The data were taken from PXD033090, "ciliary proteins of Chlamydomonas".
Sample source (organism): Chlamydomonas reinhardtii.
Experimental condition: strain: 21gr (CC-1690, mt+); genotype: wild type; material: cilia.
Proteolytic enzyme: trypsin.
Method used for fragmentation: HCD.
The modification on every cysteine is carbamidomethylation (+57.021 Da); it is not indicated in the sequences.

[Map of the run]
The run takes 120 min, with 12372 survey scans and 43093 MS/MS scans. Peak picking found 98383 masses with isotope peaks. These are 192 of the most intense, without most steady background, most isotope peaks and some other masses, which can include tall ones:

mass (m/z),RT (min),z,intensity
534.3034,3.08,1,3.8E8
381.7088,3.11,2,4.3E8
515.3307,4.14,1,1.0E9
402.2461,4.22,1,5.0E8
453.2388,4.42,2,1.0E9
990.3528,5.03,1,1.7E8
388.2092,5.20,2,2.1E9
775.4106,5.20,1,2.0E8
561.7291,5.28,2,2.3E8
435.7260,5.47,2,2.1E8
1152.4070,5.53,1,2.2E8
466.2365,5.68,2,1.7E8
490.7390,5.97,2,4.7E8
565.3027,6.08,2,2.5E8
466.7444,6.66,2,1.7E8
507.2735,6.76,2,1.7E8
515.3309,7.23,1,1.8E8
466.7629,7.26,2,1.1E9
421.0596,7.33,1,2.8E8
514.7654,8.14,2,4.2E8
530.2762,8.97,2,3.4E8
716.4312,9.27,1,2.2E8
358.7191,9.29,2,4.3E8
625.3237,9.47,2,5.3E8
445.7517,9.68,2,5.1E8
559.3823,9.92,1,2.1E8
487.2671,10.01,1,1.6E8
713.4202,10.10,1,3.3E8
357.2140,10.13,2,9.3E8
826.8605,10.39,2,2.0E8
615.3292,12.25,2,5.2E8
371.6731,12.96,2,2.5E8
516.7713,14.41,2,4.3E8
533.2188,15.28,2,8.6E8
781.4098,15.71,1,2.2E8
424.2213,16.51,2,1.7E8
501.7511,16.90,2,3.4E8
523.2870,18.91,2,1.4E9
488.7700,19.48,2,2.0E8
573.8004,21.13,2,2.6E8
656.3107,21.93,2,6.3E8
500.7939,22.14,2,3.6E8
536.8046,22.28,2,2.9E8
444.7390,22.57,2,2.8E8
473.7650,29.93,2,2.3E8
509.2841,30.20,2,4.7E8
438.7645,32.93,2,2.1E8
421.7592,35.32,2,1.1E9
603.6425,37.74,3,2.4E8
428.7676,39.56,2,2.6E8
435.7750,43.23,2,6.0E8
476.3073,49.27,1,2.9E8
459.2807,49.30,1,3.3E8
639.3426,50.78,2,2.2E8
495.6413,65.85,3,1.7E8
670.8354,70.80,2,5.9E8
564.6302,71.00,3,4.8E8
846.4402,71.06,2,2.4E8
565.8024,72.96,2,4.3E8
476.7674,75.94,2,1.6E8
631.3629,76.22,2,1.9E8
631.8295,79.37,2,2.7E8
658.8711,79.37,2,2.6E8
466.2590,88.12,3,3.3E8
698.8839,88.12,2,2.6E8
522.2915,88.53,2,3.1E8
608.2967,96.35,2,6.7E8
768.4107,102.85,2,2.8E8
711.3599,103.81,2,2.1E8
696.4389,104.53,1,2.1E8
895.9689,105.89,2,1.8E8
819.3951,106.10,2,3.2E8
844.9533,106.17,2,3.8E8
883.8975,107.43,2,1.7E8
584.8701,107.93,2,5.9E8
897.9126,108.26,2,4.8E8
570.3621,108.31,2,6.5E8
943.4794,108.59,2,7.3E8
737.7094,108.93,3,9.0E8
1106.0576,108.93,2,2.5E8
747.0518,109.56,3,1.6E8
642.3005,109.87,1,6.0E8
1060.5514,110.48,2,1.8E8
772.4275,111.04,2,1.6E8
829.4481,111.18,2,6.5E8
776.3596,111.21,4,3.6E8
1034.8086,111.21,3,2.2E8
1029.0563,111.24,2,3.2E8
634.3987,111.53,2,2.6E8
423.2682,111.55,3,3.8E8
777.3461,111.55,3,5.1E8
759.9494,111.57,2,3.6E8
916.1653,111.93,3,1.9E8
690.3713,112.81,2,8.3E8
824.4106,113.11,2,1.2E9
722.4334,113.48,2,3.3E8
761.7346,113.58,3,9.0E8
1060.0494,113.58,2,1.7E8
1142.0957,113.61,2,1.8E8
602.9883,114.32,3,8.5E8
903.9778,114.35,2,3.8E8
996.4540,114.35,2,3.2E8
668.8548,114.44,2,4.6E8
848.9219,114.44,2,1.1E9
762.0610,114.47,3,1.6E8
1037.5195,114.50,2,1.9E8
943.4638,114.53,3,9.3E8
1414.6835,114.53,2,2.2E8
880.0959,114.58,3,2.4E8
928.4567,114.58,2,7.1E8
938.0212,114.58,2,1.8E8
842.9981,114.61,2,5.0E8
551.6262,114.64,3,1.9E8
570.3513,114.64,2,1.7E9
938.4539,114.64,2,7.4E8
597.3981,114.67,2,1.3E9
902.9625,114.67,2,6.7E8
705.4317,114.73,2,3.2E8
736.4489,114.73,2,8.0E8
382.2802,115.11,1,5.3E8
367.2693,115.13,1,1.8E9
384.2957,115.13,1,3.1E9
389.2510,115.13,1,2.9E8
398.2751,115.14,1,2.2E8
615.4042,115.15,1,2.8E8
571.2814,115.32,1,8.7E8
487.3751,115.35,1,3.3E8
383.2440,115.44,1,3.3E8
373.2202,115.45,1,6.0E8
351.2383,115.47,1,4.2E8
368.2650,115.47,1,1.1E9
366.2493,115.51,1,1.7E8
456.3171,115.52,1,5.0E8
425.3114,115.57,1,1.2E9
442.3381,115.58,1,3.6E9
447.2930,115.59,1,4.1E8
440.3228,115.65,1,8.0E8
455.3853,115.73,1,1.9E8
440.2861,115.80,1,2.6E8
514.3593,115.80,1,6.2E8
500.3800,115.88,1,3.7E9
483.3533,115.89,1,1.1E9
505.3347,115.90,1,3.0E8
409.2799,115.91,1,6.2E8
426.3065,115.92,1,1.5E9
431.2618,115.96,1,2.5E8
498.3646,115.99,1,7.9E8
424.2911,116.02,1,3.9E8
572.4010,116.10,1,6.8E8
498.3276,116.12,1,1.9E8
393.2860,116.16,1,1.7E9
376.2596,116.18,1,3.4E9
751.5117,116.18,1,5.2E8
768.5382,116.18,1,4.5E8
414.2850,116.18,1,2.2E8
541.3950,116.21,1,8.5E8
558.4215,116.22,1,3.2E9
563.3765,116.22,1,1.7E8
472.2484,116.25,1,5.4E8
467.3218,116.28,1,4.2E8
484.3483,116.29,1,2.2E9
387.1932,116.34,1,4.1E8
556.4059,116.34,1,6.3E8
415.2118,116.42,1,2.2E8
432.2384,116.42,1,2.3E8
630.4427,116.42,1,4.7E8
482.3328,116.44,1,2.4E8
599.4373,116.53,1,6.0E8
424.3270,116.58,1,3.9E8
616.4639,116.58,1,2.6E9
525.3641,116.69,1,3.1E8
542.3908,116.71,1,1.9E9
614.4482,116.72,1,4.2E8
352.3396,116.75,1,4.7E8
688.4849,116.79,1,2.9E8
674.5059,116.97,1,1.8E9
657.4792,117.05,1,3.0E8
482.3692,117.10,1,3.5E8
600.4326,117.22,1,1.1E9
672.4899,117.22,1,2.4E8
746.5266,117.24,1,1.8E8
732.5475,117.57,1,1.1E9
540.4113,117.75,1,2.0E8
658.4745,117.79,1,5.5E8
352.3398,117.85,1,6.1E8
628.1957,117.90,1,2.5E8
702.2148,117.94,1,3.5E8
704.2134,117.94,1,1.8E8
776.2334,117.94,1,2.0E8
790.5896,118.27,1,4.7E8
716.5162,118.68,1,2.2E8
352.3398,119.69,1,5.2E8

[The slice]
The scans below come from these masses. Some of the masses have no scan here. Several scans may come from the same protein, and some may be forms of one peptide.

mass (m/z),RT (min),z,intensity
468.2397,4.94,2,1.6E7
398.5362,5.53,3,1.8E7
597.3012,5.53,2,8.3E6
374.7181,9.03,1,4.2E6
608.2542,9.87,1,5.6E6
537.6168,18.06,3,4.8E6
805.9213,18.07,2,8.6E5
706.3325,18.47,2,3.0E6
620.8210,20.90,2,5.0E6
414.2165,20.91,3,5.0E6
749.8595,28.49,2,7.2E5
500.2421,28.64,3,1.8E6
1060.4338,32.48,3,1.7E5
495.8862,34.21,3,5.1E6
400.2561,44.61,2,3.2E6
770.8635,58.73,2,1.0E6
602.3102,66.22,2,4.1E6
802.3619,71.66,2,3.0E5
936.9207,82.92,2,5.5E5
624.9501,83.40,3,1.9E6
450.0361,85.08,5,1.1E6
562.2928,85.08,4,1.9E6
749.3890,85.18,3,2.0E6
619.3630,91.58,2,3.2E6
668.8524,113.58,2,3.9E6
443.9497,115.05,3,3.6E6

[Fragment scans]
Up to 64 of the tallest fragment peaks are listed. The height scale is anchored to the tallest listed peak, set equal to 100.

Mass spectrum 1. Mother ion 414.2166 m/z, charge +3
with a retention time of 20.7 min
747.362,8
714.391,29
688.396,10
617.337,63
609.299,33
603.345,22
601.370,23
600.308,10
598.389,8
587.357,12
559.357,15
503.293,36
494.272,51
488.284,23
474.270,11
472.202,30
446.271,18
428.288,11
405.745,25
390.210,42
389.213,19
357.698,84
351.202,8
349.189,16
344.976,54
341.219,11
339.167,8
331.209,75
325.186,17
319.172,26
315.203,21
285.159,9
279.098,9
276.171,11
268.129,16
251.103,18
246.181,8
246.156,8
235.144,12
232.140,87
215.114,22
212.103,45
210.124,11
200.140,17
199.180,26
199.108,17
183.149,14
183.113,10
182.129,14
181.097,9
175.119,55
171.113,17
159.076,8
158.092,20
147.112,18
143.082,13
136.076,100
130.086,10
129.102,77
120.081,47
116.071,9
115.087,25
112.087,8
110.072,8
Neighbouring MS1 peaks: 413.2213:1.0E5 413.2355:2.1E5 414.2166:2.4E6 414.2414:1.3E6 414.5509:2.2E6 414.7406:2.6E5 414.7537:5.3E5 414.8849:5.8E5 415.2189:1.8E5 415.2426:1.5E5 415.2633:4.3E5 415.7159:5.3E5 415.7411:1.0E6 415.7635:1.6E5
Fragment annotation: 175.119: y1 +R, 232.140: y2 +G, 331.209: y3 +V, 494.272: y4 +Y, 609.299: y5 +D, 276.171: b2 +FK, 474.270: b4 +PT, 747.362: b7 +SAD, 158.092: y1-NH3, 215.114: y2-NH3, 472.202: int(PTSAD), 112.087: Imm-R-NH3, 120.081: Imm-F, 136.076: Imm-Y
Proposed sequence: FKPTSADYVGR (0.99)
From: Uncharacterized protein (CHLRE_01g015850v5, A8HPK6)

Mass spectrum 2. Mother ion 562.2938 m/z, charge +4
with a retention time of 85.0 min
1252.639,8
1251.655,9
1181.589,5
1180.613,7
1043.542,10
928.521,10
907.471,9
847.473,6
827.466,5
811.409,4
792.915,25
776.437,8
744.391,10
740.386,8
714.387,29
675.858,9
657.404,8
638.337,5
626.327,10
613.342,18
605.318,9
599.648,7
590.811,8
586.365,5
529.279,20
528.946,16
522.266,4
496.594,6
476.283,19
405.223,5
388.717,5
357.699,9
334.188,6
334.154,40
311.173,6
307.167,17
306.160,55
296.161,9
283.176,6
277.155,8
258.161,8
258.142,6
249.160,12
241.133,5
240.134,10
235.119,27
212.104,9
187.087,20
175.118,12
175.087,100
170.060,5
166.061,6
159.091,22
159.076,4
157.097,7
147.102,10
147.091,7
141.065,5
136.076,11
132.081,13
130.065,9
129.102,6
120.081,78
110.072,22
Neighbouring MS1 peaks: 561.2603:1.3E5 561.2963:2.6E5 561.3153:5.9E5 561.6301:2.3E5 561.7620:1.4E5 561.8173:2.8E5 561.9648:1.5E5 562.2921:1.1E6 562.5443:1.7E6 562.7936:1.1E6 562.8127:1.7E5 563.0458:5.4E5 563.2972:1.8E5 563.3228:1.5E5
Fragment annotation: 175.118: y1 +R, 476.283: y4 +STL, 613.342: y5 +H, 714.387: y6 +T, 357.699: y6++, 827.466: y7 +I, 928.521: y8 +T, 1043.542: y9 +D, 1180.613: y10 +H, 590.811: y10++, 1251.655: y11 +A, 626.327: y11++, 675.858: y12++ +V, 744.391: y13++ +H, 496.594: y13+++, 792.915: y14++ +P, 528.946: y14+++, 907.471: y17++ +GTA, 605.318: y17+++, 638.337: y18+++ +V, 334.154: b2 +FW, 306.160: a2, 405.223: a3, 129.102: int(VG-CO), 141.065: int(GT-H2O), 157.097: int(VG), 159.076: int(GT), 235.119: int(PH), 334.188: int(PHV), 110.072: Imm-H, 120.081: Imm-F, 159.091: Imm-W, 529.279: y14+++ M+1
Proposed sequence: FWVGTAPHVAHDTITHSTLR (0.99)
From: Uncharacterized protein (CHLRE_01g015850v5, A8HPK6)

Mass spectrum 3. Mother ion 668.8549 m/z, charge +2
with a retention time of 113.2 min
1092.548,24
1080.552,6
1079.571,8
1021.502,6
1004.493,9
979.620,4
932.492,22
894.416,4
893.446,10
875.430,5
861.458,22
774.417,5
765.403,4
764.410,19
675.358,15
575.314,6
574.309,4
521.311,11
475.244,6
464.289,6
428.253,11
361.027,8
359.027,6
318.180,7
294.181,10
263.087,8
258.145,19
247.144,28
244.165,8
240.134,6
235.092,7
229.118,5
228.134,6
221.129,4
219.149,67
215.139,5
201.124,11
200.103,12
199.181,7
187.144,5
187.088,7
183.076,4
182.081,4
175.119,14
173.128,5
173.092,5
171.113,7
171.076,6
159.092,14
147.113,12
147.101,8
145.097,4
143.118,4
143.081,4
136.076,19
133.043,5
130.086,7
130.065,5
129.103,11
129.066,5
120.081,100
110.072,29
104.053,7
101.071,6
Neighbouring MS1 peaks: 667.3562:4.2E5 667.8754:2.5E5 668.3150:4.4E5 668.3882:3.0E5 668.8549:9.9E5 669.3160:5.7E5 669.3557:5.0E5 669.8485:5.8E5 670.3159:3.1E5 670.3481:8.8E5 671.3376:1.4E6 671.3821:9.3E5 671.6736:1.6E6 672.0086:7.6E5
Fragment annotation: 175.119: y1 +R, 475.244: y3 +WN, 574.309: y4 +V, 675.358: y5 +T, 861.458: y7 +SV, 932.492: y8 +A, 1079.571: y9 +F, 258.145: b3 +SGL, 240.134: b3-H2O, 318.180: int(GLF), 120.081: Imm-F, 159.092: Imm-W
Proposed sequence: SGLFASVTVWNR (0.99)
From: Uncharacterized protein (CHLRE_11g467617v5, A0A2K3D7G8)

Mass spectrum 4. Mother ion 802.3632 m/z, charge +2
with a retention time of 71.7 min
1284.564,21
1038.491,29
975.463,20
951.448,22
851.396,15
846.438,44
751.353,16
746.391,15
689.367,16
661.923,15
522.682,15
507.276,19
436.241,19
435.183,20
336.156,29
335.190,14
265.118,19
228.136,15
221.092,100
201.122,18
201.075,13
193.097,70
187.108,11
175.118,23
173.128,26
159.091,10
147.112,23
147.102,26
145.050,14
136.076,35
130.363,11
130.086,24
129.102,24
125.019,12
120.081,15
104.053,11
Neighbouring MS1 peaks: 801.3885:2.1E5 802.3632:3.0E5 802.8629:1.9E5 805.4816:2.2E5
Fragment annotation: 147.112: y1 +K, 335.190: y3 +ST, 436.241: y4 +T, 507.276: y5 +A, 751.353: y7 +DE, 951.448: y9 +TV, 1038.491: y10 +S, 1284.564: y12 +DM, 221.092: b2 +GY, 435.183: b4 +VD, 129.102: y1-H2O, 130.086: y1-NH3, 193.097: a2, 173.128: int(TV-CO), 201.122: int(TV), 104.053: Imm-M, 136.076: Imm-Y
Proposed sequence: GYVDMSTVDEATSTK (0.99)
From: Uncharacterized protein (CHLRE_11g467617v5, A0A2K3D7G8)

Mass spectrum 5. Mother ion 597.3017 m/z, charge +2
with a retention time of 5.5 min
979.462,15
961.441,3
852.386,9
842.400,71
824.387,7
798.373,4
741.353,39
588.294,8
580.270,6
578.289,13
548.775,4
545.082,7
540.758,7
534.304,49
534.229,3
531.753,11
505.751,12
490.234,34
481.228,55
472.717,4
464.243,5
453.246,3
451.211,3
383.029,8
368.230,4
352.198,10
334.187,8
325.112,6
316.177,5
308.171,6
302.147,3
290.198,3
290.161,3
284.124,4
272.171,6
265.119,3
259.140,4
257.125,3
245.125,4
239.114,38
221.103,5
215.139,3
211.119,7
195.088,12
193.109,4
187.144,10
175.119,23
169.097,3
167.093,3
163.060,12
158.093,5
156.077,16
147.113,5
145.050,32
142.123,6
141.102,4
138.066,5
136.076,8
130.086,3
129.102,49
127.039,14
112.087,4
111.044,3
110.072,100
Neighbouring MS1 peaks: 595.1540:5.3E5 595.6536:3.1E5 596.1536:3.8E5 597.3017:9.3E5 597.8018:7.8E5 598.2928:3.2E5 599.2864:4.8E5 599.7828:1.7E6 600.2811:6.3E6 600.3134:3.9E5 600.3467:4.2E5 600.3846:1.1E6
Fragment annotation: 175.119: y1 +R, 464.243: y4 +TTS, 578.289: y5 +N, 741.353: y6 +Y, 842.400: y7 +T, 979.462: y8 +H, 490.234: y8++, 540.758: y9++ +T, 215.139: b2 +LT, 352.198: b3 +H, 453.246: b4 +T, 158.093: y1-NH3, 245.125: y2-NH3, 824.387: y7-H2O, 961.441: y8-H2O, 481.228: y8-H2O++, 531.753: y9-H2O++, 334.187: b3-H2O, 187.144: a2, 588.294: prec-H2O++, 211.119: int(TH-CO), 221.103: int(TH-H2O), 239.114: int(TH), 265.119: int(TY), 110.072: Imm-H, 112.087: Imm-R-NH3, 136.076: Imm-Y
Proposed sequence: LTHTYNTTSR (0.99)
From: Uncharacterized protein (CHLRE_01g015850v5, A8HPK6)

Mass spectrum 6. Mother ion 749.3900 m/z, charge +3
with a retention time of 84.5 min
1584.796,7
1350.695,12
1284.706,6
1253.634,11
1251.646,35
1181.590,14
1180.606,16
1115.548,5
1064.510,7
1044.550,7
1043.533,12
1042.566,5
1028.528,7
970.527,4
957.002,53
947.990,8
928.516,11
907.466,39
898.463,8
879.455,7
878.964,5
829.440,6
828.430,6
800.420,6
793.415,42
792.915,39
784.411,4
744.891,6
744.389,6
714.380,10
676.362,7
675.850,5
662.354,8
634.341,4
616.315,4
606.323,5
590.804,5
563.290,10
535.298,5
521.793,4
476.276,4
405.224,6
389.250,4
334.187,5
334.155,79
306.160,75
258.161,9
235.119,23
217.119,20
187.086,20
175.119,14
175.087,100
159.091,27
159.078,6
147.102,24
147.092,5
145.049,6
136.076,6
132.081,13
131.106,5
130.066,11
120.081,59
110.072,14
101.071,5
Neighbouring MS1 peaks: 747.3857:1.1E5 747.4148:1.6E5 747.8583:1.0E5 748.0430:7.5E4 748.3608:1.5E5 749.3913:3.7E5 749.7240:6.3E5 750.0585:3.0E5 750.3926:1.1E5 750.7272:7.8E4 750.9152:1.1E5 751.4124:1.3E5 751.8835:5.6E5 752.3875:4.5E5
Same neutral mass as scan 2, at another charge. Shared peaks include that scan's y9, y10, y10++, y11, y12++, y13++, y14++ and y17++.
Fragment annotation: 175.119: y1 +R, 389.250: y3 +TL, 476.276: y4 +S, 714.380: y6 +TH, 928.516: y8 +TI, 1043.533: y9 +D, 1180.606: y10 +H, 590.804: y10++, 1251.646: y11 +A, 1350.695: y12 +V, 675.850: y12++, 744.389: y13++ +H, 1584.796: y14 +P, 792.915: y14++, 828.430: y15++ +A, 878.964: y16++ +T, 907.466: y17++ +G, 957.002: y18++ +V, 334.155: b2 +FW, 784.411: y14-NH3++, 898.463: y17-H2O++, 947.990: y18-H2O++, 306.160: a2, 405.224: a3, 235.119: int(PH), 334.187: int(PHV), 110.072: Imm-H, 120.081: Imm-F, 159.091: Imm-W, 744.891: y13++ M+1, 793.415: y14++ M+1
Proposed sequence: FWVGTAPHVAHDTITHSTLR (0.99)
From: Uncharacterized protein (CHLRE_01g015850v5, A8HPK6)

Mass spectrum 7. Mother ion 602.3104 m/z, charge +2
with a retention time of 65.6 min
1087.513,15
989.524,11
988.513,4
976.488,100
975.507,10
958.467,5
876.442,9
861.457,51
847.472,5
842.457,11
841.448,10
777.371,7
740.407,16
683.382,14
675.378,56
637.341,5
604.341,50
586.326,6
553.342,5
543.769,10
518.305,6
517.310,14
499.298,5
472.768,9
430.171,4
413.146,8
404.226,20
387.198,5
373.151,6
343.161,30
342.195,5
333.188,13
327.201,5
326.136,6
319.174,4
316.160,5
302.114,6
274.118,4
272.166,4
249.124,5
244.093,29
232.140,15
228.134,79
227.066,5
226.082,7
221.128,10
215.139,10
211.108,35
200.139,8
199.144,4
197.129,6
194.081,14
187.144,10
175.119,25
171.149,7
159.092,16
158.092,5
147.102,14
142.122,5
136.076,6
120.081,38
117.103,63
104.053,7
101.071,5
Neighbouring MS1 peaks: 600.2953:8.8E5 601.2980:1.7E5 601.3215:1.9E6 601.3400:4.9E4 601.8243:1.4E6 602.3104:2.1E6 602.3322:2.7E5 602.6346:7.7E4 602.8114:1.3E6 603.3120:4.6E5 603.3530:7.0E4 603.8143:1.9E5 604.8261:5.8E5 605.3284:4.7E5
Fragment annotation: 175.119: y1 +R, 333.188: y3 +GT, 404.226: y4 +A, 517.310: y5 +I, 604.341: y6 +S, 675.378: y7 +A, 861.457: y8 +W, 976.488: y9 +D, 228.134: b2 +VQ, 343.161: b3 +D, 158.092: y1-NH3, 316.160: y3-NH3, 387.198: y4-NH3, 499.298: y5-H2O, 586.326: y6-H2O, 958.467: y9-H2O, 1087.513: y10-NH3, 543.769: y10-H2O++, 211.108: b2-NH3, 326.136: b3-NH3, 200.139: a2, 244.093: int(QD), 274.118: int(DW-CO), 302.114: int(DW), 373.151: int(DWA), 430.171: int(QDW), 101.071: Imm-Q, 159.092: Imm-W
Proposed sequence: VQDWASIAGTR (0.99)
From: Uncharacterized protein (CHLRE_01g015850v5, A8HPK6)

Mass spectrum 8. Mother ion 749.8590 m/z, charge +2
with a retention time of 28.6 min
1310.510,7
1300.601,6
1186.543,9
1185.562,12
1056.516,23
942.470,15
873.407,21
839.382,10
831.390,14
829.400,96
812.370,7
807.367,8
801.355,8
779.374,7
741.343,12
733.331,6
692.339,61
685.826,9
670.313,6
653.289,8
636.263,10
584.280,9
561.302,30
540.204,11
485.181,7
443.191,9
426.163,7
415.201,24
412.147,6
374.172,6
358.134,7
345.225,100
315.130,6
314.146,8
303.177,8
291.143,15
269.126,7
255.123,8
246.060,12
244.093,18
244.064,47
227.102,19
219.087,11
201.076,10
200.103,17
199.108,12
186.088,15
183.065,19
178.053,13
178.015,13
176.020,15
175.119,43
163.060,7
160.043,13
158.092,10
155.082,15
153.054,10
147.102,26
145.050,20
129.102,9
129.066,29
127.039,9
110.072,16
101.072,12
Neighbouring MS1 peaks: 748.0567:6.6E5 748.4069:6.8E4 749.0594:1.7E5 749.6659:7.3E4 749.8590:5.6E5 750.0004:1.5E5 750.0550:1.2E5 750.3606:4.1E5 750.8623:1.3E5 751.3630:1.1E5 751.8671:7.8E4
Fragment annotation: 175.119: y1 +R, 345.225: y3 +GI, 561.302: y5 +TD, 692.339: y6 +M, 829.400: y7 +H, 415.201: y7++, 942.470: y8 +I, 1056.516: y9 +N, 1185.562: y10 +E, 685.826: y12++ +AN, 129.066: b2 +GA, 200.103: b3 +A, 314.146: b4 +N, 443.191: b5 +E, 670.313: b7 +NI, 807.367: b8 +H, 158.092: y1-NH3, 812.370: y7-NH3, 584.280: y10-H2O++, 426.163: b5-NH3, 540.204: b6-NH3, 653.289: b7-NH3, 101.072: a2, 779.374: a8, 741.343: prec-NH3++, 186.088: int(AN), 244.093: int(NE), 315.130: int(ANE), 358.134: int(NEN), 485.181: int(HMTD), 110.072: Imm-H
Proposed sequence: GAANENIHMTDGIR (0.99)
From: Uncharacterized protein (CHLRE_01g015850v5, A8HPK6)

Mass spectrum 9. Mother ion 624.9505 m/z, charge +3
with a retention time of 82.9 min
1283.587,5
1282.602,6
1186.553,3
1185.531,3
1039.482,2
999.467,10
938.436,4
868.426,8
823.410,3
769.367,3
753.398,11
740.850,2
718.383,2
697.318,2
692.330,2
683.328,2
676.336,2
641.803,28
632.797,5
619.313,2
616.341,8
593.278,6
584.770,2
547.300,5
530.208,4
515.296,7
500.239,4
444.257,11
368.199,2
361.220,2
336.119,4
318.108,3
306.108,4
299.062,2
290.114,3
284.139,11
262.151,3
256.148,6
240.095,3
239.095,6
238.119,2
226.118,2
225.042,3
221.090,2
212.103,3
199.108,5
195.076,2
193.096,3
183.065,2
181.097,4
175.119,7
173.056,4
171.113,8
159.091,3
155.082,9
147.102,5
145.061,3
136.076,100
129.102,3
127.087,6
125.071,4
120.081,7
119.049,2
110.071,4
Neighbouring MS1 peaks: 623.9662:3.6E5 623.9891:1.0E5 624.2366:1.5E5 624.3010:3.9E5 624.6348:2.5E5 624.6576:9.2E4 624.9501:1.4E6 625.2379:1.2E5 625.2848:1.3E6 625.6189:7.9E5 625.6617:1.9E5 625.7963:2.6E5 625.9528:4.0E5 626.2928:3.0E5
Fragment annotation: 175.119: y1 +R, 444.257: y4 +PTA, 515.296: y5 +A, 616.341: y6 +T, 753.398: y7 +H, 868.426: y8 +D, 999.467: y9 +M, 500.239: y9++, 1185.531: y10 +W, 593.278: y10++, 1282.602: y11 +P, 641.803: y11++, 692.330: y12++ +T, 740.850: y13++ +P, 769.367: y14++ +G, 173.056: b2 +DG, 336.119: b3 +Y, 368.199: y7-H2O++, 584.770: y10-NH3++, 632.797: y11-H2O++, 683.328: y12-H2O++, 318.108: b3-H2O, 145.061: a2, 127.087: int(GP-CO), 155.082: int(GP), 171.113: int(PT-CO), 181.097: int(PT-H2O), 193.096: int(GY-CO), 199.108: int(PT), 221.090: int(GY), 284.139: int(PW), 530.208: int(PWMD), 110.071: Imm-H, 136.076: Imm-Y, 159.091: Imm-W
Proposed sequence: DGYGPTPWMDHTAPTAR (0.99)
From: Uncharacterized protein (CHLRE_01g015850v5, A8HPK6)

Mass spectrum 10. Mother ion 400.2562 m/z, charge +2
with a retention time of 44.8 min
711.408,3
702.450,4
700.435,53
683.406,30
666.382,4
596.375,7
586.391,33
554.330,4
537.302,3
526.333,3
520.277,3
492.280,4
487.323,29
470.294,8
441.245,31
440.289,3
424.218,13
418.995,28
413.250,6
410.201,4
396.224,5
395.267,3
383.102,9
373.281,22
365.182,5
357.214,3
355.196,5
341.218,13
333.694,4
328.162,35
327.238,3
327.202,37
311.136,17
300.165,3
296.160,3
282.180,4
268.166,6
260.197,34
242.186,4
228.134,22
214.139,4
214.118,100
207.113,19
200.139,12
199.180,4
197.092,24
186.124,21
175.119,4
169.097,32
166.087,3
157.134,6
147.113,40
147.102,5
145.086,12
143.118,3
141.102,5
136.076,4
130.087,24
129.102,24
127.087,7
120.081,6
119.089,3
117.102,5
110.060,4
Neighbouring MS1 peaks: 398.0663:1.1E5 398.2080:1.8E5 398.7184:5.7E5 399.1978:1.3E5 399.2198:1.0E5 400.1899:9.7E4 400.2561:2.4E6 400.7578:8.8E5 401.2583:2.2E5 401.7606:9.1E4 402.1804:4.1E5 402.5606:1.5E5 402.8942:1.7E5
Fragment annotation: 147.113: y1 +K, 260.197: y2 +L, 373.281: y3 +L, 487.323: y4 +N, 586.391: y5 +V, 700.435: y6 +N, 214.118: b2 +VN, 129.102: y1-H2O, 130.087: y1-NH3, 242.186: y2-H2O, 470.294: y4-NH3, 683.406: y6-NH3, 197.092: b2-NH3, 296.160: b3-NH3, 410.201: b4-NH3, 186.124: a2, 200.139: int(NL-CO), 228.134: int(NL), 327.202: int(VNL), 328.162: int(NVN), 341.218: int(NLL), 440.289: int(VNLL), 441.245: int(NVNL)
Proposed sequence: VNVNLLK (0.99)
From: Uncharacterized protein (CHLRE_01g015850v5, A8HPK6)

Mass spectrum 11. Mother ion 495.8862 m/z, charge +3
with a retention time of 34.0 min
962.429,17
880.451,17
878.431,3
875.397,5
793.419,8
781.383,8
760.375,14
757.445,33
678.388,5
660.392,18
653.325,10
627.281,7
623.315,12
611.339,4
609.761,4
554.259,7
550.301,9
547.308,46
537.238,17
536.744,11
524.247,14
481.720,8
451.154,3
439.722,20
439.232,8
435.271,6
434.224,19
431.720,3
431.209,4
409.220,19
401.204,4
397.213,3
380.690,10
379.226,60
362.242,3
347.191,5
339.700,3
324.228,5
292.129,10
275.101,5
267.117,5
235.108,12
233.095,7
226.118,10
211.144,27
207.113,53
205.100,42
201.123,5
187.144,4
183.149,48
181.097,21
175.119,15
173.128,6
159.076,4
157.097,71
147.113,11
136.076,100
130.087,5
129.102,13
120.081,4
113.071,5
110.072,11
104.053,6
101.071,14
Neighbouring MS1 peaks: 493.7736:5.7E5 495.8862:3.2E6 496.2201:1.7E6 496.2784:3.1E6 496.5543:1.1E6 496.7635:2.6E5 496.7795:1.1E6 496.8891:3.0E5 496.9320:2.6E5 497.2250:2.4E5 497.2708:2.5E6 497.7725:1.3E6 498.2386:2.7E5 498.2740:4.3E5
Fragment annotation: 175.119: y1 +R, 409.220: y3 +FS, 524.247: y4 +D, 623.315: y5 +V, 760.375: y6 +H, 380.690: y6++, 875.397: y7 +D, 962.429: y8 +S, 481.720: y8++, 627.281: y10++ +YQ, 233.095: b2 +TM, 536.744: y9-H2O++, 537.238: y9-NH3++, 205.100: a2, 101.071: Imm-Q, 104.053: Imm-M, 110.072: Imm-H, 120.081: Imm-F, 136.076: Imm-Y
Proposed sequence: TMYQSDHVDFSR (0.99)
From: Uncharacterized protein (CHLRE_01g015850v5, A8HPK6)

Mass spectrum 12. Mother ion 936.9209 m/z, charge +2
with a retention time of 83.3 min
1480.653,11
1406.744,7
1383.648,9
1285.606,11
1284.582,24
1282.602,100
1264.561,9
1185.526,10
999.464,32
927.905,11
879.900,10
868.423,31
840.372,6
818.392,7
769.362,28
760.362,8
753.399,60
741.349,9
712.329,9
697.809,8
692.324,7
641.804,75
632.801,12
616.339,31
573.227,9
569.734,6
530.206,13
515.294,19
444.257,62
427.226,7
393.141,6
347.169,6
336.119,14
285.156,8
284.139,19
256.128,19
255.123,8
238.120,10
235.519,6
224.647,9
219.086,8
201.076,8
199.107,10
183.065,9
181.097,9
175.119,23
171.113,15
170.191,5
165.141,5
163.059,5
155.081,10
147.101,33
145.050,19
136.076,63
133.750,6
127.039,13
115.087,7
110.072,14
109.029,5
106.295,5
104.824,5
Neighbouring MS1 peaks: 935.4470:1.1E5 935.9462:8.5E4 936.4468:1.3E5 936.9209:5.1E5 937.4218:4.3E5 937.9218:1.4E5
Same neutral mass as scan 9, in a different charge state and at about the same time. Recurring here: scan 9's y6, y7, y8, y9, y11, y11++, y12++ and y14++.
Fragment annotation: 175.119: y1 +R, 444.257: y4 +PTA, 515.294: y5 +A, 616.339: y6 +T, 753.399: y7 +H, 868.423: y8 +D, 999.464: y9 +M, 1282.602: y11 +PW, 641.804: y11++, 1383.648: y12 +T, 692.324: y12++, 769.362: y14++ +GP, 336.119: b3 +DGY, 393.141: b4 +G, 427.226: y4-NH3, 632.801: y11-H2O++, 760.362: y14-H2O++, 573.227: b6-H2O, 927.905: prec-H2O++, 155.081: int(GP), 171.113: int(PT-CO), 181.097: int(PT-H2O), 199.107: int(PT), 238.120: int(GPT-H2O), 256.128: int(GPT), 284.139: int(PW), 530.206: int(PWMD), 110.072: Imm-H, 136.076: Imm-Y
Proposed sequence: DGYGPTPWMDHTAPTAR (0.99)
From: Uncharacterized protein (CHLRE_01g015850v5, A8HPK6)

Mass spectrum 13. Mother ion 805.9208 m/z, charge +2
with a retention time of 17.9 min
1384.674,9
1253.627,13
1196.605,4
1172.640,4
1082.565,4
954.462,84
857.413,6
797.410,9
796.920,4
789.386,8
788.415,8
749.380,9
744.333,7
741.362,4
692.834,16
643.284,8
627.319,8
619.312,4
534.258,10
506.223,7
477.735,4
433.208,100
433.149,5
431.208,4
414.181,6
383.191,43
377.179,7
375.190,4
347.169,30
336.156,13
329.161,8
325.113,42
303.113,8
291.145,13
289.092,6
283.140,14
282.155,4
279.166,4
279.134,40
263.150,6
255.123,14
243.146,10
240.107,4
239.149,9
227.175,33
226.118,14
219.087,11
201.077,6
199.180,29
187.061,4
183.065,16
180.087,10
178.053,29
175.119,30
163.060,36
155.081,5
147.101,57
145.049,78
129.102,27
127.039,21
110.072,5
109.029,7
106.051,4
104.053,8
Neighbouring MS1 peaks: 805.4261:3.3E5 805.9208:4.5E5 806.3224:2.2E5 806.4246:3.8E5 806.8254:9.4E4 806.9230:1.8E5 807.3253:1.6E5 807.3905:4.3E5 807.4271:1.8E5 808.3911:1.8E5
Fragment annotation: 175.119: y1 +R, 377.179: y3 +SD, 506.223: y4 +E, 643.284: y5 +H, 744.333: y6 +T, 857.413: y7 +L, 954.462: y8 +P, 477.735: y8++, 1082.565: y9 +K, 1196.605: y10 +N, 1253.627: y11 +G, 627.319: y11++, 1384.674: y12 +M, 692.834: y12++, 749.380: y13++ +L, 227.175: b2 +IL, 199.180: a2, 796.920: prec-H2O++, 797.410: prec-NH3++, 303.113: int(MGN), 431.208: int(MGNK), 104.053: Imm-M, 110.072: Imm-H
Proposed sequence: ILMGNKPLTHESDR (0.99)
From: Uncharacterized protein (CHLRE_01g015850v5, A8HPK6)

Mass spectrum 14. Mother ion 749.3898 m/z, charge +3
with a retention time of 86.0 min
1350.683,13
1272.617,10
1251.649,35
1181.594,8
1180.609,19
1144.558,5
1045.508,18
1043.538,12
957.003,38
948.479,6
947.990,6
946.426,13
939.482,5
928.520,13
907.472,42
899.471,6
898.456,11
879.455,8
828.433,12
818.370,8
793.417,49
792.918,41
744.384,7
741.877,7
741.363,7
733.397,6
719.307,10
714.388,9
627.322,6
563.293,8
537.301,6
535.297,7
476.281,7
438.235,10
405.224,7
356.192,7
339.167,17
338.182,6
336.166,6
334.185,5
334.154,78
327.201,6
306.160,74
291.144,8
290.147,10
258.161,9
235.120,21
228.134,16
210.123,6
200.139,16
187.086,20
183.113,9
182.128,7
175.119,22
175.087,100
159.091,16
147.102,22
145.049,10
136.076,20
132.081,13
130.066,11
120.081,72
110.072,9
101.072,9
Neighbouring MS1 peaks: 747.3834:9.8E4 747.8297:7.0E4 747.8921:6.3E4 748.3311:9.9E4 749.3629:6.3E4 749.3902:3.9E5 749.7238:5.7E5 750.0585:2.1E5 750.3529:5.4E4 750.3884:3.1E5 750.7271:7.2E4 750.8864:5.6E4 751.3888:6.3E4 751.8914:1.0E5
The same precursor as scan 6, but 2 min later. Shared peaks include scan 6's y9, y10, y11, y13++, y14++, y15++, y17++ and y18++.
Fragment annotation: 175.119: y1 +R, 476.281: y4 +STL, 714.388: y6 +TH, 928.520: y8 +TI, 1043.538: y9 +D, 1180.609: y10 +H, 1251.649: y11 +A, 744.384: y13++ +HV, 792.918: y14++ +P, 828.433: y15++ +A, 907.472: y17++ +GT, 957.003: y18++ +V, 334.154: b2 +FW, 898.456: y17-H2O++, 947.990: y18-H2O++, 948.479: y18-NH3++, 741.363: b7-H2O, 306.160: a2, 405.224: a3, 235.120: int(PH), 334.185: int(PHV), 110.072: Imm-H, 120.081: Imm-F, 159.091: Imm-W, 793.417: y14++ M+1
Proposed sequence: FWVGTAPHVAHDTITHSTLR (0.99)
From: Uncharacterized protein (CHLRE_01g015850v5, A8HPK6)

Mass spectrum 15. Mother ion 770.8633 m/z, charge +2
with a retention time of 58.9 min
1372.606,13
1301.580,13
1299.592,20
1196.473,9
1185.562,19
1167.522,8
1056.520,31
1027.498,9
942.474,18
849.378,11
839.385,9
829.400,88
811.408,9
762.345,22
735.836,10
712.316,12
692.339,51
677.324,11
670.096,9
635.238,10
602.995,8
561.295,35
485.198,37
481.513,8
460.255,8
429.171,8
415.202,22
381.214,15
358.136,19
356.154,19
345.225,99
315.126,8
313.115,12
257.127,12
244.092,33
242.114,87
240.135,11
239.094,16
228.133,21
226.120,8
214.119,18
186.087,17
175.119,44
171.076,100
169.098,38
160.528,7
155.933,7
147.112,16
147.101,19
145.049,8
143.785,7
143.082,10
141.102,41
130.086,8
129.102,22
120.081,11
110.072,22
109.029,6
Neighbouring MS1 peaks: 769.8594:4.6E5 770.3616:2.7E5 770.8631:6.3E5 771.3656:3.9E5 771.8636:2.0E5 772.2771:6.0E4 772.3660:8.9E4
Relative to scan 8, this peptide measures about 42.01 Da heavier. Recurring here: scan 8's y3, y5, y6, y7, y7++, y8, y9 and y10. Shifted by that mass: that scan's b2 to 171.076, b3 to 242.114, b4 to 356.154, b5 to 485.198, b7 to 712.316.
Fragment annotation: 175.119: y1 +R, 345.225: y3 +GI, 460.255: y4 +D, 561.295: y5 +T, 692.339: y6 +M, 829.400: y7 +H, 415.202: y7++, 942.474: y8 +I, 1056.520: y9 +N, 1185.562: y10 +E, 1299.592: y11 +N, 171.076: b2 +[Acetyl]-GA, 242.114: b3 +A, 356.154: b4 +N, 485.198: b5 +E, 712.316: b7 +NI, 849.378: b8 +H, 677.324: y12-NH3++, 143.082: a2, 214.119: a3, 762.345: prec-NH3++, 186.087: int(AN), 228.133: int(NI), 244.092: int(NE), 315.126: int(ANE), 358.136: int(NEN), 429.171: int(ANEN), 110.072: Imm-H
Proposed sequence: [Acetyl]-GAANENIHMTDGIR (0.99)
From: Uncharacterized protein (CHLRE_01g015850v5, A8HPK6)

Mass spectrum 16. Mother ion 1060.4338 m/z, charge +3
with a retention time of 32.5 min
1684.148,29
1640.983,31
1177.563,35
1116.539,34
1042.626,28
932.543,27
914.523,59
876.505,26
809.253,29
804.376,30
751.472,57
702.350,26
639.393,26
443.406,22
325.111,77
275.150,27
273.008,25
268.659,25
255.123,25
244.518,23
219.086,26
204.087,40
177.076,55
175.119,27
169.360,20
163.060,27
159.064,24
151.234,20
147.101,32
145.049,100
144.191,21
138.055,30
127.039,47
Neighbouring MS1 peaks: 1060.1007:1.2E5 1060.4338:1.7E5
Fragment annotation: -
Proposed sequence: unknown

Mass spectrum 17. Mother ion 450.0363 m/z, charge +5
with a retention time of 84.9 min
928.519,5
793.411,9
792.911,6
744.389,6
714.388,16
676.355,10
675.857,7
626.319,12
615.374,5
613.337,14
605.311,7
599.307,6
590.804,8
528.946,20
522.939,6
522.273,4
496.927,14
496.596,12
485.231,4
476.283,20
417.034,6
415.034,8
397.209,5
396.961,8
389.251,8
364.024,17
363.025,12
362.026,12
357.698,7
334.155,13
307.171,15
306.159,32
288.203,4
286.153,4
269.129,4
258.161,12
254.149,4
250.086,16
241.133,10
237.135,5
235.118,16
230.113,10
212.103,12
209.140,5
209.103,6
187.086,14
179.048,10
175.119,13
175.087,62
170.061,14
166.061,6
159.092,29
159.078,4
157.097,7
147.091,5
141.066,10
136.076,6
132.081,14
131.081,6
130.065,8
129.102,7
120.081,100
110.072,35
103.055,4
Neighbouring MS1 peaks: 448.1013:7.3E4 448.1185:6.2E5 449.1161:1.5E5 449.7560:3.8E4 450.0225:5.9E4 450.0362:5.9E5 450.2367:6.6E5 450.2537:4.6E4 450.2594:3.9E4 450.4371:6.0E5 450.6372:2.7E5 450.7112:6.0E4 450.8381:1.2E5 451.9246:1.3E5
The same neutral mass as scan 2, in a different charge state and at about the same time. Recurring here: scan 2's y10++, y11++, y12++, y13++, y13+++, y14++, y14+++ and y17+++.
Fragment annotation: 175.119: y1 +R, 288.203: y2 +L, 389.251: y3 +T, 476.283: y4 +S, 613.337: y5 +H, 307.171: y5++, 714.388: y6 +T, 357.698: y6++, 928.519: y8 +TI, 522.273: y9++ +D, 590.804: y10++ +H, 626.319: y11++ +A, 675.857: y12++ +V, 744.389: y13++ +H, 496.596: y13+++, 792.911: y14++ +P, 528.946: y14+++, 605.311: y17+++ +GTA, 334.155: b2 +FW, 306.159: a2, 129.102: int(VG-CO), 131.081: int(GT-CO), 141.066: int(GT-H2O), 157.097: int(VG), 159.078: int(GT), 209.103: int(AH), 209.140: int(HV-CO), 212.103: int(GTA-H2O), 230.113: int(GTA), 235.118: int(PH), 237.135: int(HV), 258.161: int(WV-CO), 286.153: int(WV), 110.072: Imm-H, 120.081: Imm-F, 159.092: Imm-W, 496.927: y13+++ M+1, 676.355: y12++ M+1, 793.411: y14++ M+1
Proposed sequence: FWVGTAPHVAHDTITHSTLR (0.99)
From: Uncharacterized protein (CHLRE_01g015850v5, A8HPK6)

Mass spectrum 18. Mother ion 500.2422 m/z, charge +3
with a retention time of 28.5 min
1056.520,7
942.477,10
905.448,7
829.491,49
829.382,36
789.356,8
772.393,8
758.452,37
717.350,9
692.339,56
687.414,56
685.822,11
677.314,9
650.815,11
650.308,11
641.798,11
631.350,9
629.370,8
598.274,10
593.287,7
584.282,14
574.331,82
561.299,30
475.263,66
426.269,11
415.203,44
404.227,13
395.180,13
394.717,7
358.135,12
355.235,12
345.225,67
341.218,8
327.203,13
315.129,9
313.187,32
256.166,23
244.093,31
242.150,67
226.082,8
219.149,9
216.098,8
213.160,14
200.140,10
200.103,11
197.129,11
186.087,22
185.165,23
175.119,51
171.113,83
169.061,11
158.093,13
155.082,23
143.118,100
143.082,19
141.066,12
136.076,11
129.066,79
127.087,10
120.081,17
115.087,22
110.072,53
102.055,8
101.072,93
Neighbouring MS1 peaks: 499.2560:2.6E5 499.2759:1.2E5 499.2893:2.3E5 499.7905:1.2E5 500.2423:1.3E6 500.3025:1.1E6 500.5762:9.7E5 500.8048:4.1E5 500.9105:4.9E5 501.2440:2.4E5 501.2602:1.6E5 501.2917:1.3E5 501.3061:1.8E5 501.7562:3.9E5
The same neutral mass as scan 8, in a different charge state and at about the same time. Recurring here: scan 8's y1, y3, y5, y6, y7++, y8, y9 and y12++.
Fragment annotation: 175.119: y1 +R, 345.225: y3 +GI, 561.299: y5 +TD, 692.339: y6 +M, 415.203: y7++ +H, 942.477: y8 +I, 1056.520: y9 +N, 593.287: y10++ +E, 650.308: y11++ +N, 685.822: y12++ +A, 129.066: b2 +GA, 200.103: b3 +A, 158.093: y1-NH3, 584.282: y10-H2O++, 641.798: y11-NH3++, 677.314: y12-NH3++, 789.356: b8-H2O, 395.180: b8-H2O++, 101.072: a2, 315.129: int(ANE), 358.135: int(NEN), 102.055: Imm-E, 110.072: Imm-H
Proposed sequence: GAANENIHMTDGIR (0.99)
From: Uncharacterized protein (CHLRE_01g015850v5, A8HPK6)
Further peaks fit a co-eluting peptide: AVAALVAQTR (2+), giving 171.113: b2, 242.150: b3, 313.187: b4, 404.227: y3, 426.269: b5, 475.263: y4, 574.331: y5, 687.414: y6, 758.452: y7, 829.491: y8

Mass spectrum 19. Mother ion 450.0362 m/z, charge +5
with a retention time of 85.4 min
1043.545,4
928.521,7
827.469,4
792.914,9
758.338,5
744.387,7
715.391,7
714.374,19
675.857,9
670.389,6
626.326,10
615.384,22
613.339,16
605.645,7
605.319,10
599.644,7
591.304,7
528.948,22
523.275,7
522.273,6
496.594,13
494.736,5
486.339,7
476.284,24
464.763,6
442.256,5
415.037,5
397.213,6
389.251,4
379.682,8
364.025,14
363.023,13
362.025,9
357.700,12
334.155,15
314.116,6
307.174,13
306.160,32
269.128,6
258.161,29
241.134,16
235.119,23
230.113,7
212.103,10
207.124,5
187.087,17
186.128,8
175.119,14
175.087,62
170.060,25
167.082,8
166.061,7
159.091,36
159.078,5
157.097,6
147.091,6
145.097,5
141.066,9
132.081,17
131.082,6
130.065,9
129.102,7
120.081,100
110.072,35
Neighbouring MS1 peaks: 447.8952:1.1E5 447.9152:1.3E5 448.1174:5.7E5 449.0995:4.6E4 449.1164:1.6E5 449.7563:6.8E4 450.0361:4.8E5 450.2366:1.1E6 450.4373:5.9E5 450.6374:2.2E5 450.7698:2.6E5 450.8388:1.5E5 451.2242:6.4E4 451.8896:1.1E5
Same precursor as scan 17. Recurring here: scan 17's y9++, y11++, y12++, y13++, y13+++, y14++, y14+++ and y17+++.
Fragment annotation: 175.119: y1 +R, 389.251: y3 +TL, 476.284: y4 +S, 613.339: y5 +H, 307.174: y5++, 357.700: y6++ +T, 827.469: y7 +I, 928.521: y8 +T, 464.763: y8++, 1043.545: y9 +D, 522.273: y9++, 626.326: y11++ +AH, 675.857: y12++ +V, 744.387: y13++ +H, 496.594: y13+++, 792.914: y14++ +P, 528.948: y14+++, 605.319: y17+++ +GTA, 334.155: b2 +FW, 306.160: a2, 129.102: int(VG-CO), 131.082: int(GT-CO), 141.066: int(GT-H2O), 157.097: int(VG), 159.078: int(GT), 207.124: int(PH-CO), 212.103: int(GTA-H2O), 230.113: int(GTA), 235.119: int(PH), 110.072: Imm-H, 120.081: Imm-F, 159.091: Imm-W
Proposed sequence: FWVGTAPHVAHDTITHSTLR (0.99)
From: Uncharacterized protein (CHLRE_01g015850v5, A8HPK6)

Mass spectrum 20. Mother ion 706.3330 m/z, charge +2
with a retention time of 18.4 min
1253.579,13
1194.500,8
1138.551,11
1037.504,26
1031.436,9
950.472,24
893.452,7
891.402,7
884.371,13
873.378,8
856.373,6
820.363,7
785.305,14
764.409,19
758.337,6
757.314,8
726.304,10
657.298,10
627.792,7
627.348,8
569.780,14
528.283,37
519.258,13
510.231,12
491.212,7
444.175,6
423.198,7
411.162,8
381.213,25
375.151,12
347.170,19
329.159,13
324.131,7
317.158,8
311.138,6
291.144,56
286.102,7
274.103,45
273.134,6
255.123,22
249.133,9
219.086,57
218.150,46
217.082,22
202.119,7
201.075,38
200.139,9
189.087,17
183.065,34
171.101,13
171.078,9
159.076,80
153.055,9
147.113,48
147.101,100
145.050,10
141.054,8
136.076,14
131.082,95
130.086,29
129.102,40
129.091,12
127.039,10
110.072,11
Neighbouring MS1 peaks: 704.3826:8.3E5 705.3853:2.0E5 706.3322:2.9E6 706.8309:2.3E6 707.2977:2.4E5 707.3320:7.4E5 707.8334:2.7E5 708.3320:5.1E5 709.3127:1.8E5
Fragment annotation: 147.113: y1 +K, 218.150: y2 +A, 381.213: y3 +Y, 528.283: y4 +F, 627.348: y5 +V, 764.409: y6 +H, 893.452: y7 +E, 950.472: y8 +G, 1037.504: y9 +S, 519.258: y9++, 1138.551: y10 +T, 569.780: y10++, 1253.579: y11 +D, 159.076: b2 +SA, 274.103: b3 +D, 375.151: b4 +T, 785.305: b8, 884.371: b9 +V, 1031.436: b10 +F, 1194.500: b11 +Y, 129.102: y1-H2O, 130.086: y1-NH3, 200.139: y2-H2O, 444.175: b5-H2O, 131.082: a2, 757.314: a8, 856.373: a9, 171.078: int(TS-H2O), 189.087: int(TS), 217.082: int(DT), 311.138: int(FY), 324.131: int(GEH), 411.162: int(SGEH), 423.198: int(GEHV), 110.072: Imm-H, 136.076: Imm-Y
Proposed sequence: SADTSGEHVFYAK (0.99)
From: Uncharacterized protein (CHLRE_01g015850v5, A8HPK6)

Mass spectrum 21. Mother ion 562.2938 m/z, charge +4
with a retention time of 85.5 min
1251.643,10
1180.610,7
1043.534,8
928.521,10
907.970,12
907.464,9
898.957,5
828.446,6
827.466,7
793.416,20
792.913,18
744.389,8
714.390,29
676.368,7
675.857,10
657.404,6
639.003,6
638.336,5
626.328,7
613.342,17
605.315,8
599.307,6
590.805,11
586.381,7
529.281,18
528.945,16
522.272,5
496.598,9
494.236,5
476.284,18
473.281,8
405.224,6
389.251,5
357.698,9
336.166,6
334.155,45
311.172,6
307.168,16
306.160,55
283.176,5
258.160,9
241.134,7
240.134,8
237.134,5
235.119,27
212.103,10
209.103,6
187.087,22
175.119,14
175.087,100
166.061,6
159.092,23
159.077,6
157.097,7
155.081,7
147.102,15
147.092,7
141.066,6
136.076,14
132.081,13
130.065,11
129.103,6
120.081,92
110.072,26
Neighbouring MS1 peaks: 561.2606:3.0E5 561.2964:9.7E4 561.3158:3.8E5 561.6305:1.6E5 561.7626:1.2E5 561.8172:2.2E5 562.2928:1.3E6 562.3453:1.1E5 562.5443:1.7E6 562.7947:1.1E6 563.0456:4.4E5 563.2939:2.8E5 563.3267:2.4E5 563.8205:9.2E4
Same precursor as scan 2. The peaks in common include scan 2's y12++, y13++, y13+++, y14++, y14+++, y17++, y17+++ and y18+++.
Fragment annotation: 175.119: y1 +R, 389.251: y3 +TL, 476.284: y4 +S, 613.342: y5 +H, 714.390: y6 +T, 357.698: y6++, 827.466: y7 +I, 928.521: y8 +T, 1043.534: y9 +D, 522.272: y9++, 1180.610: y10 +H, 590.805: y10++, 1251.643: y11 +A, 626.328: y11++, 675.857: y12++ +V, 744.389: y13++ +H, 496.598: y13+++, 792.913: y14++ +P, 528.945: y14+++, 828.446: y15++ +A, 907.464: y17++ +GT, 605.315: y17+++, 638.336: y18+++ +V, 334.155: b2 +FW, 898.957: y17-NH3++, 306.160: a2, 405.224: a3, 129.103: int(VG-CO), 141.066: int(GT-H2O), 157.097: int(VG), 159.077: int(GT), 209.103: int(AH), 235.119: int(PH), 237.134: int(HV), 110.072: Imm-H, 120.081: Imm-F, 159.092: Imm-W, 529.281: y14+++ M+1, 793.416: y14++ M+1, 907.970: y17++ M+1
Proposed sequence: FWVGTAPHVAHDTITHSTLR (0.99)
From: Uncharacterized protein (CHLRE_01g015850v5, A8HPK6)

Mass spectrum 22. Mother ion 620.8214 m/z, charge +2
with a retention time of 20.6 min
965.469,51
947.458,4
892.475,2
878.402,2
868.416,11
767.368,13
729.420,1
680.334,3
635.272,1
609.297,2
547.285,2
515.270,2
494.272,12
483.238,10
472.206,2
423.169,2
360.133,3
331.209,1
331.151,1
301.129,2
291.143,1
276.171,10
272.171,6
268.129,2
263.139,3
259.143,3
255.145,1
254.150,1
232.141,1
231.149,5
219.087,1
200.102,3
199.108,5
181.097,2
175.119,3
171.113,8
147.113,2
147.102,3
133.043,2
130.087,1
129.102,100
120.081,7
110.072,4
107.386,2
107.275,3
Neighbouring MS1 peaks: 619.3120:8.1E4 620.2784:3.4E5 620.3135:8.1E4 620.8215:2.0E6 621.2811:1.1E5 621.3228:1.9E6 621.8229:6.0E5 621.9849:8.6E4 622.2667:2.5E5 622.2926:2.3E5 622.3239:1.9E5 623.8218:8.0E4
Same neutral mass as scan 1, in a different charge state and at about the same time. The peaks in common include scan 1's b2, y1, y2, y3, y4 and y5.
Fragment annotation: 175.119: y1 +R, 232.141: y2 +G, 331.209: y3 +V, 494.272: y4 +Y, 609.297: y5 +D, 680.334: y6 +A, 767.368: y7 +S, 868.416: y8 +T, 965.469: y9 +P, 483.238: y9++, 547.285: y10++ +K, 276.171: b2 +FK, 947.458: y9-H2O, 259.143: b2-NH3, 171.113: int(PT-CO), 181.097: int(PT-H2O), 199.108: int(PT), 263.139: int(YV), 472.206: int(PTSAD), 635.272: int(PTSADY), 120.081: Imm-F
Proposed sequence: FKPTSADYVGR (0.99)
From: Uncharacterized protein (CHLRE_01g015850v5, A8HPK6)

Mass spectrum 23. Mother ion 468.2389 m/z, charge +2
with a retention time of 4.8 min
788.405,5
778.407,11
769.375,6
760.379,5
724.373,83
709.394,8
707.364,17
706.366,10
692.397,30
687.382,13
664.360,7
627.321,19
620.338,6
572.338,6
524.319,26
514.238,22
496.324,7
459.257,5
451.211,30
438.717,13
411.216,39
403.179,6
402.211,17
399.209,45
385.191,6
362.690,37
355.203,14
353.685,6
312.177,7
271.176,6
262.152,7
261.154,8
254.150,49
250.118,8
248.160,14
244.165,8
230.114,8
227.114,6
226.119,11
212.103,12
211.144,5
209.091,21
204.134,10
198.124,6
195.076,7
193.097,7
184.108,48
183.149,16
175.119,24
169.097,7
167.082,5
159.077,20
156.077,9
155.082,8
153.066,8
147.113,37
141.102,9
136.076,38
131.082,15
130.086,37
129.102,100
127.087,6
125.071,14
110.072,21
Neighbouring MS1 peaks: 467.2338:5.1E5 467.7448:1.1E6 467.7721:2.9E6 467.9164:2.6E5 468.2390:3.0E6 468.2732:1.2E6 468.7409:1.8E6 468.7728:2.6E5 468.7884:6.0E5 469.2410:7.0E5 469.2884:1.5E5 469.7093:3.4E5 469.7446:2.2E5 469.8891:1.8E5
Fragment annotation: 175.119: y1 +R, 262.152: y2 +S, 399.209: y3 +H, 514.238: y4 +D, 627.321: y5 +L, 724.373: y6 +P, 362.690: y6++, 411.216: y7++ +P, 212.103: b2 +NP, 706.366: y6-H2O, 353.685: y6-H2O++, 402.211: y7-H2O++, 195.076: b2-NH3, 184.108: a2, 110.072: Imm-H
Proposed sequence: NPPLDHSR (0.99)
From: Uncharacterized protein (CHLRE_01g015850v5, A8HPK6)

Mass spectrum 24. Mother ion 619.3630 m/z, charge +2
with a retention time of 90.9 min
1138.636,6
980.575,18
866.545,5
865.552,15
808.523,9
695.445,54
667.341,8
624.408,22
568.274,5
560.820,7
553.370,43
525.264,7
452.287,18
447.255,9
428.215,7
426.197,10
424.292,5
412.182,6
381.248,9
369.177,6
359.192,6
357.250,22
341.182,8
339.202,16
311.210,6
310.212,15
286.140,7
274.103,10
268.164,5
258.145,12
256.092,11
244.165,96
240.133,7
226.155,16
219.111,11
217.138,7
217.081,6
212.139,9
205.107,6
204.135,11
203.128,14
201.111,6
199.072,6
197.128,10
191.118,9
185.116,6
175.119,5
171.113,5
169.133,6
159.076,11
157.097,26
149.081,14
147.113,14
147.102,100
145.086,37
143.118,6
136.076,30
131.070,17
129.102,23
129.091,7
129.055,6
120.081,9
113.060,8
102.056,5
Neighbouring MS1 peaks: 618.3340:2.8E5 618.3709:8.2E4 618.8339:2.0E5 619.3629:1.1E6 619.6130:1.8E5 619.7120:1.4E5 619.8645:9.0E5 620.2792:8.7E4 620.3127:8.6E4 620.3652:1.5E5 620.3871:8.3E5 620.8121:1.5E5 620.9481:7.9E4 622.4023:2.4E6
Fragment annotation: 147.113: y1 +K, 244.165: y2 +P, 357.250: y3 +L, 553.370: y5 +PV, 624.408: y6 +A, 695.445: y7 +A, 808.523: y8 +I, 865.552: y9 +G, 980.575: y10 +N[Deamidated], 1138.636: y12 +GT, 157.097: b2 +VG, 258.145: b3 +T, 226.155: y2-H2O, 560.820: y12-H2O++, 240.133: b3-H2O, 412.182: b5-H2O, 525.264: b6-H2O, 667.341: b8-H2O, 129.102: a2, 143.118: int(GI-CO), 159.076: int(GT), 169.133: int(PV-CO), 171.113: int(GI), 197.128: int(PV), 199.072: int(TN[Deamidated]-H2O), 217.081: int(TN[Deamidated]), 256.092: int(GTN[Deamidated]-H2O), 268.164: int(APV), 274.103: int(GTN[Deamidated]), 286.140: int(N[Deamidated]GI), 310.212: int(PVL), 339.202: int(AAPV), 381.248: int(APVL)
Proposed sequence: VGTN[Deamidated]GIAAPVLPK (0.99)
From: Uncharacterized protein (CHLRE_01g015850v5, A8HPK6)

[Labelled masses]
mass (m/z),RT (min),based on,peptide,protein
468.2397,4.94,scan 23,NPPLDHSR,Uncharacterized protein (A8HPK6)
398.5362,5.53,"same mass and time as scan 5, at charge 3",LTHTYNTTSR,Uncharacterized protein (A8HPK6)
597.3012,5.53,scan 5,LTHTYNTTSR,Uncharacterized protein (A8HPK6)
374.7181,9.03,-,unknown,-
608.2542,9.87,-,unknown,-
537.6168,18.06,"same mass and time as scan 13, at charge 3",ILMGNKPLTHESDR,Uncharacterized protein (A8HPK6)
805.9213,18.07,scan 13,ILMGNKPLTHESDR,Uncharacterized protein (A8HPK6)
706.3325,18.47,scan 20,SADTSGEHVFYAK,Uncharacterized protein (A8HPK6)
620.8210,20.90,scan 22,FKPTSADYVGR,Uncharacterized protein (A8HPK6)
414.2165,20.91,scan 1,FKPTSADYVGR,Uncharacterized protein (A8HPK6)
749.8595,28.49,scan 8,GAANENIHMTDGIR,Uncharacterized protein (A8HPK6)
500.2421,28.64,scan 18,GAANENIHMTDGIR,Uncharacterized protein (A8HPK6)
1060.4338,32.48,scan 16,unknown,-
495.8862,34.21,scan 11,TMYQSDHVDFSR,Uncharacterized protein (A8HPK6)
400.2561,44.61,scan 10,VNVNLLK,Uncharacterized protein (A8HPK6)
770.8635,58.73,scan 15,[Acetyl]-GAANENIHMTDGIR,Uncharacterized protein (A8HPK6)
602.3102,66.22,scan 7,VQDWASIAGTR,Uncharacterized protein (A8HPK6)
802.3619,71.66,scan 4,GYVDMSTVDEATSTK,Uncharacterized protein (A0A2K3D7G8)
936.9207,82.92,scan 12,DGYGPTPWMDHTAPTAR,Uncharacterized protein (A8HPK6)
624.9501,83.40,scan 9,DGYGPTPWMDHTAPTAR,Uncharacterized protein (A8HPK6)
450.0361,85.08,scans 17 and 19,FWVGTAPHVAHDTITHSTLR,Uncharacterized protein (A8HPK6)
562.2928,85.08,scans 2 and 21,FWVGTAPHVAHDTITHSTLR,Uncharacterized protein (A8HPK6)
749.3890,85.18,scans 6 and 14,FWVGTAPHVAHDTITHSTLR,Uncharacterized protein (A8HPK6)
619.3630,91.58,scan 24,VGTN[Deamidated]GIAAPVLPK,Uncharacterized protein (A8HPK6)
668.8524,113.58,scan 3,SGLFASVTVWNR,Uncharacterized protein (A0A2K3D7G8)
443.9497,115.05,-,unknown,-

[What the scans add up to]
- Scans 1, 2, 5, 6, 7, 8, 9, 10, 11, 12, 13, 14, 15, 17, 18, 19, 20, 21, 22, 23 and 24: 12 peptides of Uncharacterized protein (CHLRE_01g015850v5, A8HPK6). These scans cover residues 2-15, 47-54, 61-71, 85-91, 151-171, 178-190, 192-221, 224-243, 262-275 and 295-306 of its 312 residues.
- Scans 3 and 4: 2 peptides of Uncharacterized protein (CHLRE_11g467617v5, A0A2K3D7G8). These scans cover residues 27-38 and 96-110 of its 293 residues.